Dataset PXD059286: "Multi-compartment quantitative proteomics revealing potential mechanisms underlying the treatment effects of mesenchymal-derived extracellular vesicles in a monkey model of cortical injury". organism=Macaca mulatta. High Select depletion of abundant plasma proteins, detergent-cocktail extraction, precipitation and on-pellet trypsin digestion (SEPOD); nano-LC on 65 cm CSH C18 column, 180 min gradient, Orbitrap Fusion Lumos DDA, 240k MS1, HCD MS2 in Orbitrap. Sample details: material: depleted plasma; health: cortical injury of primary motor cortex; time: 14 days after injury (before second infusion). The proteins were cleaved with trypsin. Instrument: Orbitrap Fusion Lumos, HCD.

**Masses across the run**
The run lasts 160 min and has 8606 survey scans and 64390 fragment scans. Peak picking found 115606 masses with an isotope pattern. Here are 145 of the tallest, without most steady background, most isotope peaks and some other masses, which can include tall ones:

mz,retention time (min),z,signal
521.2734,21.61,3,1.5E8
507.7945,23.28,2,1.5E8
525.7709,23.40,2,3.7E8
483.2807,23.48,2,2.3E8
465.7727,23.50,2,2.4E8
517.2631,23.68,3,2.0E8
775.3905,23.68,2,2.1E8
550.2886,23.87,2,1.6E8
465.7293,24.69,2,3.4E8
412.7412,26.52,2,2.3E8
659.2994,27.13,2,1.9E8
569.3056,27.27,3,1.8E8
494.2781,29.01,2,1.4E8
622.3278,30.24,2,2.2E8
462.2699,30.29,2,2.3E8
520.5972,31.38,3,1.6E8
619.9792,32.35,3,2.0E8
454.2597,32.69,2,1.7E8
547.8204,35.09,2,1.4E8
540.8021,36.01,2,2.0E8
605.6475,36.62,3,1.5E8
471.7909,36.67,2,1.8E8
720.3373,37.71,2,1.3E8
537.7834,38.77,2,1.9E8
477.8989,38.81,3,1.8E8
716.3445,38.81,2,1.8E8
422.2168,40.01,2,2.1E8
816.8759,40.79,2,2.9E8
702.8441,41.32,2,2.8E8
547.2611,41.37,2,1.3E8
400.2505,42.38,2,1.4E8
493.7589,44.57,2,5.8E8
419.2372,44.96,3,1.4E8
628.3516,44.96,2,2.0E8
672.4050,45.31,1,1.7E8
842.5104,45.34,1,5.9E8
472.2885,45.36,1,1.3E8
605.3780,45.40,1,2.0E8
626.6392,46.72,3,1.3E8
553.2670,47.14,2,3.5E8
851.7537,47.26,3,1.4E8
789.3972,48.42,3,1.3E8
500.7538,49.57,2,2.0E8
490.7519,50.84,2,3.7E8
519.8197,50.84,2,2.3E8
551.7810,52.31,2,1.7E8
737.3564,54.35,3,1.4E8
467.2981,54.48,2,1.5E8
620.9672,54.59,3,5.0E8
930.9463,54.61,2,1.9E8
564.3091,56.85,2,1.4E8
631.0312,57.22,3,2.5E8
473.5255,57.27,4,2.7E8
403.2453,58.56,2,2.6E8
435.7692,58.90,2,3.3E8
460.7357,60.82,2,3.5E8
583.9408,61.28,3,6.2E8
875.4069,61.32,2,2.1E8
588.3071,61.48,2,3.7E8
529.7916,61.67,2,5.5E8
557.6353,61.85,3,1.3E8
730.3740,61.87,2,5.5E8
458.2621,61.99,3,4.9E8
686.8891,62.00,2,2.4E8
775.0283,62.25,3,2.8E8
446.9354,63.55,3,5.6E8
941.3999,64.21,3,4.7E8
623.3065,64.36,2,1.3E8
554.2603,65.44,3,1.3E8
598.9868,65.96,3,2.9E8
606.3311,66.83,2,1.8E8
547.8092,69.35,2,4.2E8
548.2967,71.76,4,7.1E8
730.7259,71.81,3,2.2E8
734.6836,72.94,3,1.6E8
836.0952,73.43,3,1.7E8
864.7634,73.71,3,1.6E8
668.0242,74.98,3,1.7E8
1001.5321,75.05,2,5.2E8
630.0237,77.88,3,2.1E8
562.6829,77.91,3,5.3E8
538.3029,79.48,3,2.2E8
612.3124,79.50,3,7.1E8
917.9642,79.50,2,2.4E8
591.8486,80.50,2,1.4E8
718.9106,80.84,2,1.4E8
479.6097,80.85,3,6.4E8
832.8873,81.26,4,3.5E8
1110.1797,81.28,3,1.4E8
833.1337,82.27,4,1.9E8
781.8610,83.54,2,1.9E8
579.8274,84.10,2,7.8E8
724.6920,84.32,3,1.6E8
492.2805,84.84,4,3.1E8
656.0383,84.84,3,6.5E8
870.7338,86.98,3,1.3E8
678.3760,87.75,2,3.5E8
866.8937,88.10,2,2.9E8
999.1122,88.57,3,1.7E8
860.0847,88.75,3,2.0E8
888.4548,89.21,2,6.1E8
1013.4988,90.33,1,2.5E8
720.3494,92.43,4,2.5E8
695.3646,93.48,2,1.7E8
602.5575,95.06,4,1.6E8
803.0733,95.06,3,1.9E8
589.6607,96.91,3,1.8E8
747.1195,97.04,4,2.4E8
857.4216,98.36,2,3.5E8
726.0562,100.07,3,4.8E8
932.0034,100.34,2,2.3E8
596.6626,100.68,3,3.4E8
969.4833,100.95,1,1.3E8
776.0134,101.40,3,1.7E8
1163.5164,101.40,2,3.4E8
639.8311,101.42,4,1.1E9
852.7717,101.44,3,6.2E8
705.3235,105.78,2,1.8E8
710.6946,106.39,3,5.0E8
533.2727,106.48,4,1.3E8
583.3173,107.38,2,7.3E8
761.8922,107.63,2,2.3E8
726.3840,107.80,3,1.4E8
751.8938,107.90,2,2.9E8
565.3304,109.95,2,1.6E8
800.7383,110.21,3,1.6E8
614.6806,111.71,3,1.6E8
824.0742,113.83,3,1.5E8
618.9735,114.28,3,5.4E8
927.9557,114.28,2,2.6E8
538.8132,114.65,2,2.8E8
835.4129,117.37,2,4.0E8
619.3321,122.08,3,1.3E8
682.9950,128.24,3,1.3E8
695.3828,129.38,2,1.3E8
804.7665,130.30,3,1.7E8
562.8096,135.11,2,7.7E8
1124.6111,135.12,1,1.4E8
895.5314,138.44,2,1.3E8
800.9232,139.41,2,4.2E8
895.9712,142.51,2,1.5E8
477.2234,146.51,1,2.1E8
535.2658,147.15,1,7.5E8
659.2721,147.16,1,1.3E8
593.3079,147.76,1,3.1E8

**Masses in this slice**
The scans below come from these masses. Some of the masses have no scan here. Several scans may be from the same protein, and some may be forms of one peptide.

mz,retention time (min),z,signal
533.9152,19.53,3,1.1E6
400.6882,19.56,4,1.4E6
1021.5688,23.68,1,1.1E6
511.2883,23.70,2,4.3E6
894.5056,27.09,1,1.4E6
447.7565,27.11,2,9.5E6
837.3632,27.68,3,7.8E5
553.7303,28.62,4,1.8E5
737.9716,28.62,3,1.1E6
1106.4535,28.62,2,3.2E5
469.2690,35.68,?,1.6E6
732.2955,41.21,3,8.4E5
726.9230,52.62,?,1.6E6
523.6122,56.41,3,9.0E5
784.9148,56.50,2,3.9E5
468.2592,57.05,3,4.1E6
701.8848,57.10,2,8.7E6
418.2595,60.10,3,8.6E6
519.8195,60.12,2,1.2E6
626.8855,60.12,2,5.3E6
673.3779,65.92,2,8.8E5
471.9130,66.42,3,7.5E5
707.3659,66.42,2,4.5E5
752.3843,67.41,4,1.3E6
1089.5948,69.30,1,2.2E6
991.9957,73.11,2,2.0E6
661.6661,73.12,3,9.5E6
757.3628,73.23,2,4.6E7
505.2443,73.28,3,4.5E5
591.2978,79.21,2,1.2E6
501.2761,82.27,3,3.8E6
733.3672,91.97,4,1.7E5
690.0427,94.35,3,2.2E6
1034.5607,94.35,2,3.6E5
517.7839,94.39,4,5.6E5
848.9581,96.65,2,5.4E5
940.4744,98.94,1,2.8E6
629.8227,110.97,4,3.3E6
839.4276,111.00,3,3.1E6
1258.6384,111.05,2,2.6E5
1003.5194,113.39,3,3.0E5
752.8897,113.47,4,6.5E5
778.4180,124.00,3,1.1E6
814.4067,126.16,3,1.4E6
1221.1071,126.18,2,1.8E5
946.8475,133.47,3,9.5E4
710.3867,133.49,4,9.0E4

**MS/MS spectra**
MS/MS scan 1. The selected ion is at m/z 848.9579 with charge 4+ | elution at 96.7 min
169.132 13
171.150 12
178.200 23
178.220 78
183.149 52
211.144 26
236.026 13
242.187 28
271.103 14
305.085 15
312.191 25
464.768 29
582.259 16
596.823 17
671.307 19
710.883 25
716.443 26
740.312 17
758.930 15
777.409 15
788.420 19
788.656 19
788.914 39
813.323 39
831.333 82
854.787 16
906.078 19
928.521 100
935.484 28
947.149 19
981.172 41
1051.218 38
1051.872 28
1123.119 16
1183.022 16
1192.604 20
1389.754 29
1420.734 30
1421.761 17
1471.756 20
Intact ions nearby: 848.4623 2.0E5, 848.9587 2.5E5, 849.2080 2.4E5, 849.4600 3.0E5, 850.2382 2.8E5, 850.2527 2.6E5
Suggested sequence: KIPITYDNGFLFIHTDKPVYTPDQSVKVR picked at isotope +1 0.85; or none of these 0.15
Ions assigned:
- 242.187: b2
- 312.191: internal PIT
- 464.768: y8++
- 596.823: y10++
- 716.443: b6
- 758.930: y13++
- 788.420: b20+++
- 928.521: y8
- 935.484: y16++
- 947.149: y24+++

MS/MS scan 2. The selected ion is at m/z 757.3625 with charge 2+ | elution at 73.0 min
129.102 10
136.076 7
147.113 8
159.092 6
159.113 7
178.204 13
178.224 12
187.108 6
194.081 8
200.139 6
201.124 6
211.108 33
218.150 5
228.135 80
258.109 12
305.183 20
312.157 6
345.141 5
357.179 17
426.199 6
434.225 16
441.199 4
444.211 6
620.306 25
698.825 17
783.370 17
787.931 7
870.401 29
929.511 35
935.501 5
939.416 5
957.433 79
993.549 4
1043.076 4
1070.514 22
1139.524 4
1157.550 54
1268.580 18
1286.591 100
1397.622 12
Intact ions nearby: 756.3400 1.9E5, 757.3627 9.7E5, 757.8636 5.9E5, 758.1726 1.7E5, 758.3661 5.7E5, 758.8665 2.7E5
Suggested sequence: VQESLSSYWESAK 0.99
Ions assigned:
- 129.102: y1-H2O
- 136.076: immonium Y
- 147.113: y1
- 159.092: immonium W
- 200.139: a2
- 201.124: y2-NH3
- 211.108: b2-NH3
- 218.150: y2
- 228.135: b2
- 258.109: internal QE
- 305.183: y3
- 345.141: internal QES
- 357.179: b3
- 426.199: b4-H2O
- 434.225: y4
- 444.211: b4
- 620.306: y5
- 698.825: y12-H2O++
- 783.370: y6
- 870.401: y7
- 939.416: y8-H2O
- 957.433: y8
- 1070.514: y9
- 1157.550: y10
- 1268.580: y11-H2O
- 1286.591: y11
- 1397.622: y12-NH3

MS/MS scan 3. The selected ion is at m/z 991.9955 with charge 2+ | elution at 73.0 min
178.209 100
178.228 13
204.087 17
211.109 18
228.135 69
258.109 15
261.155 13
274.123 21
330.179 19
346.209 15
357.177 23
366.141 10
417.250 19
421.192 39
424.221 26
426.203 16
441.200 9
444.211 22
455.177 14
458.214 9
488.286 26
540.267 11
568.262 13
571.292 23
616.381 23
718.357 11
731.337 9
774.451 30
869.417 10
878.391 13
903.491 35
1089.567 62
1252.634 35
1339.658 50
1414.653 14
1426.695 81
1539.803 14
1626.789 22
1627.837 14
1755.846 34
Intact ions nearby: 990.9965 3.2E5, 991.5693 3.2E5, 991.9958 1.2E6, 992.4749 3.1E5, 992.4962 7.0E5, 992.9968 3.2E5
Against scan 2, the neutral mass is about 469.27 Da heavier. The peaks in common include that scan's b2, b3 and b4. Moved by the same mass: that scan's y1 to 616.381 (y6 here), y3 to 774.451 (y8 here), y4 to 903.491 (y9 here), y5 to 1089.567 (y10 here), y6 to 1252.634 (y11 here).
Suggested sequence: VQESLSSYWESAKAAAQK 0.99
Ions assigned:
- 211.109: b2-NH3
- 228.135: b2
- 258.109: internal QE
- 346.209: y3
- 357.177: b3
- 417.250: y4
- 426.203: b4-H2O
- 444.211: b4
- 488.286: y5
- 540.267: b5-NH3
- 616.381: y6
- 774.451: y8
- 869.417: y16-H2O++
- 903.491: y9
- 1089.567: y10
- 1252.634: y11
- 1339.658: y12
- 1426.695: y13
- 1539.803: y14
- 1626.789: y15
- 1755.846: y16

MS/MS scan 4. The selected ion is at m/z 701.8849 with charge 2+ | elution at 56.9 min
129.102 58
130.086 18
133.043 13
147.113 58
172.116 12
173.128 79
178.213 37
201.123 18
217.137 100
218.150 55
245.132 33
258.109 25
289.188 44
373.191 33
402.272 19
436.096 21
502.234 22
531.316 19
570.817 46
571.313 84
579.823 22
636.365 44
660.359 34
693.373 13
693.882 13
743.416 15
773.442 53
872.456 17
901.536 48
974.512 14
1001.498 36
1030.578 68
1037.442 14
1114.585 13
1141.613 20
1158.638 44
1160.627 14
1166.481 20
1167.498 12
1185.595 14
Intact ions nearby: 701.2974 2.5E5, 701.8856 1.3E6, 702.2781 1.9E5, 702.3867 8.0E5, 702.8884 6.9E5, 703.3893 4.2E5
Suggested sequence: MLQEKIEEIAAK 0.99
Ions assigned:
- 129.102: y1-H2O
- 130.086: y1-NH3
- 147.113: y1
- 201.123: y2-NH3
- 217.137: a2
- 218.150: y2
- 245.132: b2
- 258.109: internal QE
- 289.188: y3
- 373.191: b3
- 402.272: y4
- 502.234: b4
- 531.316: y5
- 570.817: y10-H2O++
- 571.313: y10-NH3++
- 579.823: y10++
- 636.365: y11++
- 660.359: y6
- 693.373: prec-NH3++
- 743.416: b6
- 773.442: y7
- 872.456: b7
- 901.536: y8
- 1001.498: b8
- 1030.578: y9
- 1114.585: b9
- 1141.613: y10-NH3
- 1158.638: y10

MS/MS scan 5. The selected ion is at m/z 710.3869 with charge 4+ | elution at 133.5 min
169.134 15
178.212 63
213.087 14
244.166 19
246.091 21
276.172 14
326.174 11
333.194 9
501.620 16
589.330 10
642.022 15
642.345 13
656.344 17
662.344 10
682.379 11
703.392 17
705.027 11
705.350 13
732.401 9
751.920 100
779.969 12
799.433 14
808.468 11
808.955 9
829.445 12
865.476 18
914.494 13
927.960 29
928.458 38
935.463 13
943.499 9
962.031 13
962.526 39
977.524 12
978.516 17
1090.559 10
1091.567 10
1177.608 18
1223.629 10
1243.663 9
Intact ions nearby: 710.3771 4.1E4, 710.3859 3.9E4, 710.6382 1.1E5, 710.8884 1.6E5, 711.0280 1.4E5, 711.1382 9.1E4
Suggested sequence: VFKDVFLEMNIPYSVVRGEQVQLK 0.90
Ions assigned:
- 244.166: y4++
- 501.620: y13+++
- 589.330: b5
- 703.392: y12++
- 751.920: y13++
- 808.468: y14++
- 865.476: y15++
- 978.516: b8
- 1091.567: b9-H2O
- 1223.629: b10

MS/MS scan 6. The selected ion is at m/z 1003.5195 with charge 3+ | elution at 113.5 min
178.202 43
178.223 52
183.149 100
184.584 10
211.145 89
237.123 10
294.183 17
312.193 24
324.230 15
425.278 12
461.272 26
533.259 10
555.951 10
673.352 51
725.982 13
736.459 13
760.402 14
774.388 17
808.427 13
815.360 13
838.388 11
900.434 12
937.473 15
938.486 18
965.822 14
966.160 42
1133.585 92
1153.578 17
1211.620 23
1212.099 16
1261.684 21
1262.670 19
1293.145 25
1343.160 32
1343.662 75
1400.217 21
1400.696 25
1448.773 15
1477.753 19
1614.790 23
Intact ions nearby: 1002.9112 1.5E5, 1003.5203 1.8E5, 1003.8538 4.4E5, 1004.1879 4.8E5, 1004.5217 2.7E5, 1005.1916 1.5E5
Suggested sequence: IPITYDNGFLFIHTDKPVYTPDQSVK 0.90
Ions assigned:
- 183.149: a2
- 211.145: b2
- 294.183: internal PIT-H2O
- 312.193: internal PIT
- 324.230: b3
- 425.278: b4
- 461.272: y4
- 673.352: y6
- 774.388: y7
- 808.427: b14-NH3++
- 937.473: y8
- 938.486: b16++
- 965.822: y25+++
- 966.160: y25+++ iso1
- 1133.585: y10
- 1153.578: y20++
- 1261.684: y11
- 1343.160: y23++
- 1343.662: y23++ iso1
- 1477.753: y13
- 1614.790: y14

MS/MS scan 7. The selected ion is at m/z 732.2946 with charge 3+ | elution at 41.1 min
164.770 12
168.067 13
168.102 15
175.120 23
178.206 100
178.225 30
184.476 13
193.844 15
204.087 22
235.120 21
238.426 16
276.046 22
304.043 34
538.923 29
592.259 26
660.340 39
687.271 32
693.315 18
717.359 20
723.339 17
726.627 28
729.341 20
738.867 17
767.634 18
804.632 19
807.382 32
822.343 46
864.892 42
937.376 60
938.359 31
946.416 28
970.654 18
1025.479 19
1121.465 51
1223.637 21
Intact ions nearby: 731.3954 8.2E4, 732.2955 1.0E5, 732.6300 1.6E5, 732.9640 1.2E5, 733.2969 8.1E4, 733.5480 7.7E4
Suggested sequence: C(pyrocam)C(cam)YDGVRINHDETC(cam)EQR 0.90
Ions assigned:
- 175.120: y1
- 276.046: a2
- 304.043: b2
- 592.259: y4
- 687.271: b11++
- 726.627: prec-NH3+++
- 729.341: y11++
- 807.382: y13++
- 822.343: y6
- 864.892: y14++
- 937.376: y7
- 946.416: y15++
- 1121.465: b9

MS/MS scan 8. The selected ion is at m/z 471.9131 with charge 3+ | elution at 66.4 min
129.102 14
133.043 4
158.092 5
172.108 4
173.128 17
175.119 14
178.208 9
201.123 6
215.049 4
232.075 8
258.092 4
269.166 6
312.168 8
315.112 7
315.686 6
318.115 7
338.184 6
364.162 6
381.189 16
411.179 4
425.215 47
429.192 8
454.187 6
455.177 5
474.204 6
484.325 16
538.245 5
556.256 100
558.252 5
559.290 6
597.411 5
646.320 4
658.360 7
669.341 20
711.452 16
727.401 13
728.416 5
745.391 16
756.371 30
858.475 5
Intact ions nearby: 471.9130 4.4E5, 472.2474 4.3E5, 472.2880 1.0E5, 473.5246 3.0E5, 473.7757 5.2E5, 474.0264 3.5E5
Suggested sequence: LKEGMVSIMSYR 0.98
Ions assigned:
- 158.092: y1-NH3
- 173.128: internal SI-CO
- 175.119: y1
- 201.123: internal SI
- 338.184: y2
- 425.215: y3
- 538.245: y4-H2O
- 556.256: y4
- 559.290: b5
- 658.360: b6
- 669.341: y5
- 745.391: b7
- 756.371: y6
- 858.475: b8

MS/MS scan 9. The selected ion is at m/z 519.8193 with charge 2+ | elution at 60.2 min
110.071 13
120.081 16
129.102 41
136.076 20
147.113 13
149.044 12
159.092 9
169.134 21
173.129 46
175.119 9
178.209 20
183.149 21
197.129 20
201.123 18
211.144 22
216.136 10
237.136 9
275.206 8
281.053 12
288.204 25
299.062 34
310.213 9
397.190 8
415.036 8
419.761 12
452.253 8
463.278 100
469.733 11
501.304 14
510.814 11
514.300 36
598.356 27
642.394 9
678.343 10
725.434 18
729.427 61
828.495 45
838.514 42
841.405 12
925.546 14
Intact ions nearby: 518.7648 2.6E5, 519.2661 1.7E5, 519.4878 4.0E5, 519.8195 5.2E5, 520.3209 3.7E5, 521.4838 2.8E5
Suggested sequence: LPVSKPEIR 0.99
Ions assigned:
- 169.134: internal PV-CO
- 175.119: y1
- 183.149: a2
- 197.129: internal PV
- 211.144: b2
- 216.136: internal SK
- 288.204: y2
- 310.213: b3
- 463.278: y8++
- 510.814: prec-H2O++
- 514.300: y4
- 642.394: y5
- 729.427: y6
- 828.495: y7
- 925.546: y8

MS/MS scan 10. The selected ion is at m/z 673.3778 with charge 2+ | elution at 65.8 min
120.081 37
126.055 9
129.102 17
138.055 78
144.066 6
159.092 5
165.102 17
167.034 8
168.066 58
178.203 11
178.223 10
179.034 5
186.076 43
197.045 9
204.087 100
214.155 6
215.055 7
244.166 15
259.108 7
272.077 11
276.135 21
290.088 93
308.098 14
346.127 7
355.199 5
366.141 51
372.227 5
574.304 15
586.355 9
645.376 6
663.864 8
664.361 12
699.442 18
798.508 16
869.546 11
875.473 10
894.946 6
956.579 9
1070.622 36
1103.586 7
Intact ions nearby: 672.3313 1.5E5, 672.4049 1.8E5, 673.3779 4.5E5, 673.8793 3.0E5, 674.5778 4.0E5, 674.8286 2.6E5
Suggested sequence: FQNSAVLTIQPK 0.99
Ions assigned:
- 120.081: immonium F
- 129.102: y1-H2O
- 244.166: y2
- 259.108: b2-NH3
- 276.135: b2
- 355.199: y3-NH3
- 372.227: y3
- 586.355: y5
- 699.442: y6
- 798.508: y7
- 869.546: y8
- 956.579: y9
- 1070.622: y10

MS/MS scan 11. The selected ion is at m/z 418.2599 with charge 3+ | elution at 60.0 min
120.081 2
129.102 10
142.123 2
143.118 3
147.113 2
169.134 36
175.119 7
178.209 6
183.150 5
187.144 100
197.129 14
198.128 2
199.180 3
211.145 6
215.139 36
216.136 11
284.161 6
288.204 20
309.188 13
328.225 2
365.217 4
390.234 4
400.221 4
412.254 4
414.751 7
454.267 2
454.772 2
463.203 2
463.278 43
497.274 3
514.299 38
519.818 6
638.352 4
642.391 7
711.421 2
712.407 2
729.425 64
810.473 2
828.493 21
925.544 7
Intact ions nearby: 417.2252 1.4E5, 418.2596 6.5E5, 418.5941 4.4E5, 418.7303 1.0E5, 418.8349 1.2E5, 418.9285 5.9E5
Compared with scan 9, the neutral mass is about 214.13 Da heavier. The two peak together, so the shorter may have broken off the longer in the ion source. The peaks in common include that scan's y1, y2, y4, y5, y6, y7, y8 and y8++.
Suggested sequence: TLLPVSKPEIR 0.99
Ions assigned:
- 175.119: y1
- 183.150: internal LP-CO
- 187.144: a2
- 197.129: b2-H2O
- 211.145: internal LP
- 215.139: b2
- 216.136: internal SK
- 284.161: internal PVS
- 288.204: y2
- 309.188: y8+++
- 328.225: b3
- 365.217: y6++
- 400.221: y3-NH3
- 412.254: prec-H2O+++
- 414.751: y7++
- 454.267: y8-H2O++
- 454.772: y8-H2O++ iso1
- 463.278: y8++
- 497.274: y4-NH3
- 514.299: y4
- 519.818: y9++
- 638.352: internal PVSKPE
- 642.391: y5
- 711.421: y6-H2O
- 712.407: y6-NH3
- 729.425: y6
- 828.493: y7
- 925.544: y8

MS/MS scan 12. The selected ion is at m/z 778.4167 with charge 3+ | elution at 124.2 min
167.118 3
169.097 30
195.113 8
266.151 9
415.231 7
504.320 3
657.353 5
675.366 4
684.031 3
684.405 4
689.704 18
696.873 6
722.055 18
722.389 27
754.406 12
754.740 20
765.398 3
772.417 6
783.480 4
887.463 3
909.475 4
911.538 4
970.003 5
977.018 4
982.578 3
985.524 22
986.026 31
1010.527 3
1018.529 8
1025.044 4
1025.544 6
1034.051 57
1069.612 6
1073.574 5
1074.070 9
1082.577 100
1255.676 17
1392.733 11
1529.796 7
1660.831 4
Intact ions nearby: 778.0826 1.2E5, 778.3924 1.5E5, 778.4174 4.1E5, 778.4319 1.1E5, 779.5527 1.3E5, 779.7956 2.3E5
Suggested sequence: not identified

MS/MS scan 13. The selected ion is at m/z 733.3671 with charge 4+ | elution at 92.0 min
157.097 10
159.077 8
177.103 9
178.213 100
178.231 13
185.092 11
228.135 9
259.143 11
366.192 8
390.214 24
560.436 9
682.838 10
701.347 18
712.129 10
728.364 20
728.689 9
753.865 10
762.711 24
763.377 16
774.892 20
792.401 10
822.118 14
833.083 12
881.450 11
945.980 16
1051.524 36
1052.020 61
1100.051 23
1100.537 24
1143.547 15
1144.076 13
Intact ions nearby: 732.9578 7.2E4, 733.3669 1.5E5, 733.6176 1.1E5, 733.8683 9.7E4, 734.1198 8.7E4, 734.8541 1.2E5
Suggested sequence: GFGGVQVSPPNENVAIHNPSRPWWER 0.90
Ions assigned:
- 177.103: a2
- 682.838: y10++
- 701.347: y17+++
- 762.711: y19+++
- 774.892: y12++
- 881.450: y14++
- 945.980: y15++
- 1051.524: y17++
- 1052.020: y17++ iso1
- 1100.051: y18++
- 1143.547: y19++

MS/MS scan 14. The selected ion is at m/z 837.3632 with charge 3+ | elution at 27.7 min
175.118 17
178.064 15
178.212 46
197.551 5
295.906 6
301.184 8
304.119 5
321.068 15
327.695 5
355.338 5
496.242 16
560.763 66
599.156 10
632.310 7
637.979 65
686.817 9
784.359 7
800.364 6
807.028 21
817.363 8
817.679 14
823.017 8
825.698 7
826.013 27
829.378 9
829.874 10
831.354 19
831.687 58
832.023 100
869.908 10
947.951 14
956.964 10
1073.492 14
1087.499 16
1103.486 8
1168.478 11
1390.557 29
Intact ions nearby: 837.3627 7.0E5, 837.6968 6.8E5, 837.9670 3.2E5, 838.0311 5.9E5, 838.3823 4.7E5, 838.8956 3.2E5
Suggested sequence: C(cam)C(cam)YDGVRINHDETC(cam)EQRAAR 0.90
Ions assigned:
- 175.118: y1
- 301.184: y5++
- 321.068: b2
- 496.242: y8++
- 560.763: y9++
- 599.156: b4
- 686.817: y11++
- 800.364: y13++
- 831.354: prec-H2O+++
- 831.687: prec-NH3+++
- 832.023: prec-NH3+++ iso1
- 869.908: y14-NH3++
- 947.951: y16-NH3++
- 1103.486: y9-NH3
- 1168.478: b19++
- 1390.557: b11

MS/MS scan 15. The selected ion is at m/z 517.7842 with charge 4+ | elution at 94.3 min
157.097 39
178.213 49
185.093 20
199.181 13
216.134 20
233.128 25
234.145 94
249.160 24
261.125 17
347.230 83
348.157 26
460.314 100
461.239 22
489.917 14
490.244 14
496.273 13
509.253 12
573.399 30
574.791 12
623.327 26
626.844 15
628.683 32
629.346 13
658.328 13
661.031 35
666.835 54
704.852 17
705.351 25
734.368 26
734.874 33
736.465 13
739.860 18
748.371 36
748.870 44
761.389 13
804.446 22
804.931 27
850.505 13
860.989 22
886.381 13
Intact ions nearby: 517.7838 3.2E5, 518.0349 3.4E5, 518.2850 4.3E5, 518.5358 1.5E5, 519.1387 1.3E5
Suggested sequence: SPYIDKITHYNYLILSK 0.99
Ions assigned:
- 157.097: a2
- 185.093: b2
- 216.134: y2-H2O
- 233.128: internal PY-CO
- 234.145: y2
- 261.125: internal PY
- 347.230: y3
- 348.157: b3
- 460.314: y4
- 461.239: b4
- 573.399: y5
- 628.683: y15+++
- 658.328: b11-NH3++
- 661.031: y16+++
- 666.835: b11++
- 736.465: y6
- 739.860: b12-NH3++
- 748.371: b12++
- 748.870: b12++ iso1
- 804.446: y13++
- 850.505: y7
- 860.989: y14++

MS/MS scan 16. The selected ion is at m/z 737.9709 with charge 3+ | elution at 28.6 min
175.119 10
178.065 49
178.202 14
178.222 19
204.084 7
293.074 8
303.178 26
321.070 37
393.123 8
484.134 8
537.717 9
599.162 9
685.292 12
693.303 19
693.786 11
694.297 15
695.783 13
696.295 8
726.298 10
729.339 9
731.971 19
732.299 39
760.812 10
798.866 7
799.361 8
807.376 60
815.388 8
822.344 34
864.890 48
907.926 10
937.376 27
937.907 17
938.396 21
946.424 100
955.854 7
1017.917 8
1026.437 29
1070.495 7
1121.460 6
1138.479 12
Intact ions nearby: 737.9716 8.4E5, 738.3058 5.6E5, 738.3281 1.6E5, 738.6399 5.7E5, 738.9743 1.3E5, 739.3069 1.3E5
Compared with scan 7, this peptide measures about 17.03 Da heavier. Shared peaks include that scan's y1, y6, y7, y11++, y13++, y14++ and y15++. Moved by the same mass, divided by the ion's charge: that scan's b2 to 321.070, b9 to 1138.479, b11++ to 695.783.
Suggested sequence: C(cam)C(cam)YDGVRINHDETC(cam)EQR 0.99
Ions assigned:
- 175.119: y1
- 293.074: a2
- 303.178: y2
- 321.070: b2
- 484.134: b3
- 537.717: y8++
- 599.162: b4
- 693.303: y5
- 695.783: b11++
- 729.339: y11++
- 731.971: prec-H2O+++
- 732.299: prec-NH3+++
- 798.866: y13-NH3++
- 807.376: y13++
- 822.344: y6
- 864.890: y14++
- 937.376: y7
- 937.907: y15-NH3++
- 946.424: y15++
- 1017.917: y16-NH3++
- 1026.437: y16++
- 1121.460: b9-NH3
- 1138.479: b9

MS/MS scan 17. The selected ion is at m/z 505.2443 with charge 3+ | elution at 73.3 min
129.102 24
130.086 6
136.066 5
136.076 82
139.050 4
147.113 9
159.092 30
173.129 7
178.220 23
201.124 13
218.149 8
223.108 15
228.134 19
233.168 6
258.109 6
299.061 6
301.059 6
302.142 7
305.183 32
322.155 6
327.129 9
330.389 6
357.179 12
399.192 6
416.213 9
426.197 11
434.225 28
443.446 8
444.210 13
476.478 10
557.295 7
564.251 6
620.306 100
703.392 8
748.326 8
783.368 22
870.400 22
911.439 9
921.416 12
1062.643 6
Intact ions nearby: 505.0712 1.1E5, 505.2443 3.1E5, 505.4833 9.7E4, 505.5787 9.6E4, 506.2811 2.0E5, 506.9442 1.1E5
Same neutral mass as scan 2, in a different charge state and at about the same time. The peaks in common include that scan's b4, y1, y2, y3, y4, y5, y6 and y7.
Suggested sequence: VQESLSSYWESAK 0.99
Ions assigned:
- 129.102: y1-H2O
- 130.086: y1-NH3
- 136.076: immonium Y
- 147.113: y1
- 159.092: immonium W
- 201.124: y2-NH3
- 218.149: y2
- 228.134: b2
- 258.109: internal QE
- 302.142: y5-NH3++
- 305.183: y3
- 357.179: b3
- 416.213: y4-H2O
- 426.197: b4-H2O
- 434.225: y4
- 444.210: b4
- 557.295: b5
- 620.306: y5
- 783.368: y6
- 870.400: y7

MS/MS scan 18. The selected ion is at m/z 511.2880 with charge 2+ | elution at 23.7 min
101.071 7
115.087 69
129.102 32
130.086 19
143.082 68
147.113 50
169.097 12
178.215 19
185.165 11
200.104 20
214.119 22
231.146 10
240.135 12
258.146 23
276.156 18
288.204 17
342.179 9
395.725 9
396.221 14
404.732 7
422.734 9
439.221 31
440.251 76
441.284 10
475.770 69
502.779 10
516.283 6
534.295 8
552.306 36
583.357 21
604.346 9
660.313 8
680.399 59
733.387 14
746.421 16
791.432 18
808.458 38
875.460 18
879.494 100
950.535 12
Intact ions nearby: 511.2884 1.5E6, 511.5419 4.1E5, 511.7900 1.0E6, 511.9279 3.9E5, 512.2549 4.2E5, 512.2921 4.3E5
Suggested sequence: AAAQKLYEK 0.99
Ions assigned:
- 101.071: immonium Q
- 115.087: a2
- 129.102: y1-H2O
- 130.086: y1-NH3
- 143.082: b2
- 147.113: y1
- 200.104: internal AQ
- 214.119: b3
- 258.146: y2-H2O
- 276.156: y2
- 342.179: b4
- 395.725: y6-H2O++
- 396.221: y6-NH3++
- 404.732: y6++
- 439.221: y3
- 440.251: y7++
- 441.284: internal AQKL
- 475.770: y8++
- 502.779: prec-NH3++
- 534.295: y4-H2O
- 552.306: y4
- 583.357: b6
- 680.399: y5
- 746.421: b7
- 791.432: y6-NH3
- 808.458: y6
- 875.460: b8
- 879.494: y7
- 950.535: y8

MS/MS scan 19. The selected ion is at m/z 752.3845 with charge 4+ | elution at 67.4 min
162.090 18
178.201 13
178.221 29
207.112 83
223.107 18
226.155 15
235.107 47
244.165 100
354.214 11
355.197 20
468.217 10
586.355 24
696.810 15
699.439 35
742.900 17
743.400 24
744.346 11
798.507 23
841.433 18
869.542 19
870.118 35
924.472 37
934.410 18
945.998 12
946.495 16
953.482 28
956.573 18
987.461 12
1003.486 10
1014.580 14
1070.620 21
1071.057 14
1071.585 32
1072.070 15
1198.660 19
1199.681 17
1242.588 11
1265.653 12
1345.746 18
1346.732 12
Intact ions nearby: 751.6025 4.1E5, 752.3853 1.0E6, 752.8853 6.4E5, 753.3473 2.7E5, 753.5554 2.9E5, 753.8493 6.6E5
Suggested sequence: FSYSSGHVHLSSENKFQNSAVLTIQPK picked at isotope +1 0.99
Ions assigned:
- 207.112: a2
- 226.155: y2-H2O
- 235.107: b2
- 244.165: y2
- 354.214: y3-H2O
- 355.197: y3-NH3
- 586.355: y5
- 699.439: y6
- 798.507: y7
- 869.542: y8
- 870.118: y24+++
- 924.472: y25+++
- 945.998: y17++
- 946.495: y17++ iso1
- 953.482: y26+++
- 956.573: y9
- 1070.620: y10
- 1345.746: y12

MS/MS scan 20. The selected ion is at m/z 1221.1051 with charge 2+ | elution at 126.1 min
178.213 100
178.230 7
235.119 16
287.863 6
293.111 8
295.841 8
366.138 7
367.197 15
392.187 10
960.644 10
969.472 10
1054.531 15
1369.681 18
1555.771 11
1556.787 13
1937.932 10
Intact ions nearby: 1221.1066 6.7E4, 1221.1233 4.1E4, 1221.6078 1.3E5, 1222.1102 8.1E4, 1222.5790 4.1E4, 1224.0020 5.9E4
Suggested sequence: EYVLPHFSVSVEPESNFIGYK 0.90
Ions assigned:
- 293.111: b2
- 367.197: y3
- 392.187: b3
- 1054.531: y9
- 1369.681: y12
- 1555.771: y14
- 1556.787: y14 iso1

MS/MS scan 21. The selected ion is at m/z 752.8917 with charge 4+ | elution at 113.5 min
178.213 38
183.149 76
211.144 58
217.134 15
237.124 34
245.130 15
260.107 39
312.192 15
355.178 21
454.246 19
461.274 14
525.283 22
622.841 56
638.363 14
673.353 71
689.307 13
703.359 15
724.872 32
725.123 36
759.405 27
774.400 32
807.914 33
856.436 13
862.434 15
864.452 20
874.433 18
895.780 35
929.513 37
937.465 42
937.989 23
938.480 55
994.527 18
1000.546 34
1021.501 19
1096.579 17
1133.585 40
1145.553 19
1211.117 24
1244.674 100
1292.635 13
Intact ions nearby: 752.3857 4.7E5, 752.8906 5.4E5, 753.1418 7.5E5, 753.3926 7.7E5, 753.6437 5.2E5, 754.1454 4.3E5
The same neutral mass as scan 6, in a different charge state and at about the same time. The peaks in common include that scan's b2, b16++, y4, y6, y7, y8 and y10.
Suggested sequence: IPITYDNGFLFIHTDKPVYTPDQSVK 0.99
Ions assigned:
- 183.149: a2
- 211.144: b2
- 312.192: internal PIT
- 461.274: y4
- 673.353: y6
- 774.400: y7
- 807.914: y14++
- 864.452: y15++
- 874.433: b8
- 895.780: y23+++
- 937.465: y8
- 937.989: y16++
- 938.480: b16++
- 994.527: y17++
- 1021.501: b9
- 1096.579: y19++
- 1133.585: y10
- 1211.117: y21++
- 1292.635: y22++

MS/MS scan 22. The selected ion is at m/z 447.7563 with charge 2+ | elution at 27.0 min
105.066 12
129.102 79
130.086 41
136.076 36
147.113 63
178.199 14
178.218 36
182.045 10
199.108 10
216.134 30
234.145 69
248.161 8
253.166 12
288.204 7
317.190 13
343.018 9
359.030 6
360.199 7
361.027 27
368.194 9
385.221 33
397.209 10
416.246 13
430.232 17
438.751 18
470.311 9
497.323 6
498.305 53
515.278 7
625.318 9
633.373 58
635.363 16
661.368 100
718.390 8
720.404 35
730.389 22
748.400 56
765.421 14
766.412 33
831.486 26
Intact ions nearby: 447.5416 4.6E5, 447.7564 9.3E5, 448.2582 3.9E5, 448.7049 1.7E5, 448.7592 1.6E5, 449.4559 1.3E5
Suggested sequence: LRDLYSK 0.99
Ions assigned:
- 129.102: y1-H2O
- 130.086: y1-NH3
- 136.076: immonium Y
- 147.113: y1
- 216.134: y2-H2O
- 234.145: y2
- 253.166: b2-NH3
- 368.194: b3-NH3
- 385.221: b3
- 397.209: y3
- 438.751: prec-H2O++
- 470.311: a4
- 498.305: b4
- 625.318: y5
- 633.373: a5
- 661.368: b5
- 720.404: a6
- 730.389: b6-H2O
- 748.400: b6

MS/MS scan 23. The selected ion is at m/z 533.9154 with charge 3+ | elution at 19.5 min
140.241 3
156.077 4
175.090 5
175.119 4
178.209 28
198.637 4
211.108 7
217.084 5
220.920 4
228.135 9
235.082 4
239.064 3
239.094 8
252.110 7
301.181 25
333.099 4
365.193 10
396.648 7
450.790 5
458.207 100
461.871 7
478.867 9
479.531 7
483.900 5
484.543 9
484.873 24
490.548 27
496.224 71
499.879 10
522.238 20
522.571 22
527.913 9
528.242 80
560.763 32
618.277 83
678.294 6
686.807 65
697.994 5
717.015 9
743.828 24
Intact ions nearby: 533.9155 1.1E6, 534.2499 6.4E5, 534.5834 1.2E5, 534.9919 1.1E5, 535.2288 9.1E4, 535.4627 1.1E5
Relative to scan 14, this peptide measures about 910.34 Da lighter. Shared peaks include scan 14's y1, y5++, y9++ and y11++.
Suggested sequence: INHDETC(cam)EQRAAR 0.99
Ions assigned:
- 175.119: y1
- 211.108: b2-NH3
- 228.135: b2
- 252.110: internal NH
- 301.181: y5++
- 365.193: b3
- 458.207: y11+++
- 496.224: y12+++
- 527.913: prec-H2O+++
- 528.242: prec-NH3+++
- 560.763: y9++
- 618.277: y10++
- 678.294: y11-NH3++
- 686.807: y11++
- 743.828: y12++

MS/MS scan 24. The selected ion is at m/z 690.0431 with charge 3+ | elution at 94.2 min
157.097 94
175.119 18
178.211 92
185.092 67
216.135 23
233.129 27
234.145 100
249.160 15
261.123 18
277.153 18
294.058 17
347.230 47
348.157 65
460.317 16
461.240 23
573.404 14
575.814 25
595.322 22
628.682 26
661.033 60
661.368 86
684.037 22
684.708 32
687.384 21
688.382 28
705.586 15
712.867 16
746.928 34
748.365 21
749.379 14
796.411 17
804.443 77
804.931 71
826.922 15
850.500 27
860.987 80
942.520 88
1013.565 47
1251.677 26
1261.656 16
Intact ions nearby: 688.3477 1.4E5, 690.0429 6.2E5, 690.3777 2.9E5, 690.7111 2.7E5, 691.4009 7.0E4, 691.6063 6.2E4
The same neutral mass as scan 15, at another charge and at about the same time. Shared peaks include that scan's y3, y4, y5, y7, y13++, y14++, y15+++ and y16+++.
Suggested sequence: SPYIDKITHYNYLILSK 0.99
Ions assigned:
- 157.097: a2
- 185.092: b2
- 216.135: y2-H2O
- 233.129: internal PY-CO
- 234.145: y2
- 249.160: internal YI-CO
- 261.123: internal PY
- 277.153: internal YI
- 347.230: y3
- 348.157: b3
- 460.317: y4
- 461.240: b4
- 573.404: y5
- 575.814: y9++
- 628.682: y15+++
- 661.033: y16+++
- 661.368: y16+++ iso1
- 684.037: prec-H2O+++
- 746.928: y12++
- 748.365: b12++
- 804.443: y13++
- 850.500: y7
- 860.987: y14++
- 942.520: y15++
- 1013.565: y8
- 1251.677: y10

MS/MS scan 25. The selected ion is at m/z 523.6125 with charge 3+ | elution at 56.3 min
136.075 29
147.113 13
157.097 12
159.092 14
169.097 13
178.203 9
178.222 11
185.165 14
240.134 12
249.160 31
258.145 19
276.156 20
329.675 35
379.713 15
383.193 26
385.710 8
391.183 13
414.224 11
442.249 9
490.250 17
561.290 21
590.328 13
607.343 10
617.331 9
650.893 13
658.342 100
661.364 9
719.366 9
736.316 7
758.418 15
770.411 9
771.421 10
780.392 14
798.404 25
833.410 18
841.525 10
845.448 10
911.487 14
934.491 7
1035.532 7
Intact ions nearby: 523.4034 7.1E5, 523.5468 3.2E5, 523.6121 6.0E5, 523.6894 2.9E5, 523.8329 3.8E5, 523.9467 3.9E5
Suggested sequence: LYEKTYLPAVDEK 0.99
Ions assigned:
- 136.075: immonium Y
- 147.113: y1
- 169.097: internal PA
- 249.160: a2
- 258.145: y2-H2O
- 276.156: y2
- 329.675: y6++
- 383.193: internal PAVD
- 391.183: y3
- 490.250: y4
- 561.290: y5
- 617.331: b5-H2O
- 658.342: y6
- 719.366: y12-H2O++
- 770.411: a6
- 771.421: y7
- 780.392: b6-H2O
- 798.404: b6
- 911.487: b7
- 934.491: y8
- 1035.532: y9
Probable co-eluting peptide: LSSPATLNSR (2+), giving y5 590.328, y6 661.364, y7 758.418, y8 845.448

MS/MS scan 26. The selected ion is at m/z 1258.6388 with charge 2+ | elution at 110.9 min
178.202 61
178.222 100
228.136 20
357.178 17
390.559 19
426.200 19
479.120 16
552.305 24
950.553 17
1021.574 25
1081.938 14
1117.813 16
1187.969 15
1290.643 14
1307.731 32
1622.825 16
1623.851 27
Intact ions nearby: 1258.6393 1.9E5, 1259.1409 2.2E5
Relative to scan 3, the neutral mass is about 533.29 Da heavier. Recurring here: that scan's b2 and b3. Shifted by that mass: scan 3's y5 to 1021.574 (y9 here), y8 to 1307.731 (y12 here).
Suggested sequence: VQESLSSYWESAKAAAQKLYEK 0.90
Ions assigned:
- 228.136: b2
- 357.178: b3
- 426.200: b4-H2O
- 552.305: y4
- 1021.574: y9
- 1307.731: y12

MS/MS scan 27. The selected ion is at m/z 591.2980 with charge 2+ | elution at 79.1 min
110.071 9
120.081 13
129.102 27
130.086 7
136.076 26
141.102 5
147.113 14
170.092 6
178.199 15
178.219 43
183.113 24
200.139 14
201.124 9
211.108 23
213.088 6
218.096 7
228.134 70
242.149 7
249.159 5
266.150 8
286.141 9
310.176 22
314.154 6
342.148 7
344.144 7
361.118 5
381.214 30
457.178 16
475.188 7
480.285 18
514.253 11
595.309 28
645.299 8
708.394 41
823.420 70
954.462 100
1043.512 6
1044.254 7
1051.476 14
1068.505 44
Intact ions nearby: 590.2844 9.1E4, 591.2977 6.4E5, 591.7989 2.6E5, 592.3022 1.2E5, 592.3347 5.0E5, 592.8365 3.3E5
Suggested sequence: LNMDIDVAYK 0.99
Ions assigned:
- 129.102: y1-H2O
- 130.086: y1-NH3
- 136.076: immonium Y
- 147.113: y1
- 200.139: a2
- 211.108: b2-NH3
- 228.134: b2
- 286.141: internal DVA
- 310.176: y2
- 342.148: b3-NH3
- 344.144: internal DID
- 361.118: internal NMD
- 381.214: y3
- 457.178: b4-NH3
- 475.188: internal MDID
- 480.285: y4
- 595.309: y5
- 708.394: y6
- 823.420: y7
- 954.462: y8
- 1051.476: y9-NH3
- 1068.505: y9

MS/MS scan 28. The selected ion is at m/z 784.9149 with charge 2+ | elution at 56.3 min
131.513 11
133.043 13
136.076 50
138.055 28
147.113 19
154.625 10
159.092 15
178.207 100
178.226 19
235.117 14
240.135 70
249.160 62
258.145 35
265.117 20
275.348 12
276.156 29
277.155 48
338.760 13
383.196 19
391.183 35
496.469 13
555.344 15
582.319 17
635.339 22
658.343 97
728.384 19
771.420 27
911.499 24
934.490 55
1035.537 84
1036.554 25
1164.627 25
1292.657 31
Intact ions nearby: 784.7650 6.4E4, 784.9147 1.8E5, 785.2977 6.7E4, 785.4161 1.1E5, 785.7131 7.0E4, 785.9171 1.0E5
The same neutral mass as scan 25, at another charge and at about the same time. The peaks in common include scan 25's y1, y2, y3, y6, y7, y8 and y9.
Suggested sequence: LYEKTYLPAVDEK 0.99
Ions assigned:
- 136.076: immonium Y
- 147.113: y1
- 249.160: a2
- 258.145: y2-H2O
- 265.117: internal TY
- 276.156: y2
- 277.155: b2
- 383.196: internal PAVD
- 391.183: y3
- 582.319: y10++
- 635.339: b5
- 658.343: y6
- 771.420: y7
- 934.490: y8
- 1035.537: y9

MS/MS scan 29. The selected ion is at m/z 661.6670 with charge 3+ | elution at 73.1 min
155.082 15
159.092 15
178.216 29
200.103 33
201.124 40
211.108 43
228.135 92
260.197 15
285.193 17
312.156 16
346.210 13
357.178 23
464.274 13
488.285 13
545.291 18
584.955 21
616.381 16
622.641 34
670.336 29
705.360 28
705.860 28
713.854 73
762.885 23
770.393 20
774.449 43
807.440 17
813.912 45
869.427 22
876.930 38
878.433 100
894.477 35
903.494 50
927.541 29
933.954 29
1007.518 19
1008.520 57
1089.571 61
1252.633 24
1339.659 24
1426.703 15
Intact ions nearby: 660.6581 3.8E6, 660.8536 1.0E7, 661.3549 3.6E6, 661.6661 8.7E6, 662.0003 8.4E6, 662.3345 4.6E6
The same neutral mass as scan 3, at another charge and at about the same time. Shared peaks include scan 3's y5, y6, y8, y9, y10, y11, y12 and y13.
Suggested sequence: VQESLSSYWESAKAAAQK 0.99
Ions assigned:
- 159.092: immonium W
- 200.103: internal AQ
- 201.124: internal SL
- 211.108: b2-NH3
- 228.135: b2
- 346.210: y3
- 357.178: b3
- 488.285: y5
- 545.291: y10++
- 616.381: y6
- 670.336: y12++
- 713.854: y13++
- 770.393: y14++
- 774.449: y8
- 813.912: y15++
- 869.427: y16-H2O++
- 878.433: y16++
- 903.494: y9
- 933.954: y17-NH3++
- 1089.571: y10
- 1252.633: y11
- 1339.659: y12
- 1426.703: y13

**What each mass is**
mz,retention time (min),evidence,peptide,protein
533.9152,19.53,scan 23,INHDETC(cam)EQRAAR,Complement C5 (F7GHV1)
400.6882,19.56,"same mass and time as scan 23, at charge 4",INHDETC(cam)EQRAAR,Complement C5 (F7GHV1)
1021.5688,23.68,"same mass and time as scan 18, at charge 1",AAAQKLYEK,APOC2
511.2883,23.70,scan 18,AAAQKLYEK,APOC2
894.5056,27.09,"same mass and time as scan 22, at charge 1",LRDLYSK,APOC2
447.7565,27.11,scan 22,LRDLYSK,APOC2
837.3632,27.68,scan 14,C(cam)C(cam)YDGVRINHDETC(cam)EQRAAR,Complement C5 (F7GHV1)
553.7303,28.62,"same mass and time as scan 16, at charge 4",C(cam)C(cam)YDGVRINHDETC(cam)EQR,Complement C5 (F7GHV1)
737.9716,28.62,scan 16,C(cam)C(cam)YDGVRINHDETC(cam)EQR,Complement C5 (F7GHV1)
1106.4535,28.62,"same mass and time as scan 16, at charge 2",C(cam)C(cam)YDGVRINHDETC(cam)EQR,Complement C5 (F7GHV1)
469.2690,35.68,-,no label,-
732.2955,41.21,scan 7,C(pyrocam)C(cam)YDGVRINHDETC(cam)EQR,Complement C5 (F7GHV1)
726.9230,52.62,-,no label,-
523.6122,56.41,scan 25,LYEKTYLPAVDEK,APOC2
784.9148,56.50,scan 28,LYEKTYLPAVDEK,APOC2
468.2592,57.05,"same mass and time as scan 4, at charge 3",MLQEKIEEIAAK,Complement C5 (F7GHV1)
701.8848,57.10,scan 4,MLQEKIEEIAAK,Complement C5 (F7GHV1)
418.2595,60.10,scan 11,TLLPVSKPEIR,Complement C5 (F7GHV1)
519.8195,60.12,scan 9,LPVSKPEIR,Complement C5 (F7GHV1)
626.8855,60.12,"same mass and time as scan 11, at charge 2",TLLPVSKPEIR,Complement C5 (F7GHV1)
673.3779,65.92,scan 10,FQNSAVLTIQPK,Complement C5 (F7GHV1)
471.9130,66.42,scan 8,LKEGMVSIMSYR,Complement C5 (F7GHV1)
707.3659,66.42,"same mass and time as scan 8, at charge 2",LKEGMVSIMSYR,Complement C5 (F7GHV1)
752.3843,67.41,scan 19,FSYSSGHVHLSSENKFQNSAVLTIQPK picked at isotope +1,Complement C5 (F7GHV1)
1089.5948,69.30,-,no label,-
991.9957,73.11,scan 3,VQESLSSYWESAKAAAQK,APOC2
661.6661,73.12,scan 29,VQESLSSYWESAKAAAQK,APOC2
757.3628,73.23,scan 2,VQESLSSYWESAK,APOC2
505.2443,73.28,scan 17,VQESLSSYWESAK,APOC2
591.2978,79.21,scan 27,LNMDIDVAYK,Complement C5 (F7GHV1)
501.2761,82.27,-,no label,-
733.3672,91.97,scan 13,GFGGVQVSPPNENVAIHNPSRPWWER,AMY2B
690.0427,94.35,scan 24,SPYIDKITHYNYLILSK,Complement C5 (F7GHV1)
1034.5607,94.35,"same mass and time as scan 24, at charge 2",SPYIDKITHYNYLILSK,Complement C5 (F7GHV1)
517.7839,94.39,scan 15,SPYIDKITHYNYLILSK,Complement C5 (F7GHV1)
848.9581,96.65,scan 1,KIPITYDNGFLFIHTDKPVYTPDQSVKVR picked at isotope +1,Complement C5 (F7GHV1)
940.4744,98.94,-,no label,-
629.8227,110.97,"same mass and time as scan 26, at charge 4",VQESLSSYWESAKAAAQKLYEK,APOC2
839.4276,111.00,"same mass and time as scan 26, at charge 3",VQESLSSYWESAKAAAQKLYEK,APOC2
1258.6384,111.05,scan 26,VQESLSSYWESAKAAAQKLYEK,APOC2
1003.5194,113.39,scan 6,IPITYDNGFLFIHTDKPVYTPDQSVK,Complement C5 (F7GHV1)
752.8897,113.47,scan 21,IPITYDNGFLFIHTDKPVYTPDQSVK,Complement C5 (F7GHV1)
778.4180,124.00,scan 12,no label,-
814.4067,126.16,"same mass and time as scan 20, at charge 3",EYVLPHFSVSVEPESNFIGYK,Complement C5 (F7GHV1)
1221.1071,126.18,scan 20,EYVLPHFSVSVEPESNFIGYK,Complement C5 (F7GHV1)
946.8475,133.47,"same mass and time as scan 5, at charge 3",VFKDVFLEMNIPYSVVRGEQVQLK,Complement C5 (F7GHV1)
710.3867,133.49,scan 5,VFKDVFLEMNIPYSVVRGEQVQLK,Complement C5 (F7GHV1)

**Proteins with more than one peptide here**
- Scans 1, 4, 5, 6, 7, 8, 9, 10, 11, 14, 15, 16, 19, 20, 21, 23, 24 and 27: 15 peptides of Complement C5 (C5, F7GHV1). These scans cover residues 64-90, 116-144, 221-241, 490-506, 678-689, 698-717, 756-766, 819-842, 1049-1060 and 1309-1318 of its 1676 residues.
- Scans 2, 3, 17, 18, 22, 25, 26, 28 and 29: 6 peptides of Apolipoprotein C-II (APOC2, A0A5F8ALU5). These scans cover residues 123-160 of its 184 residues.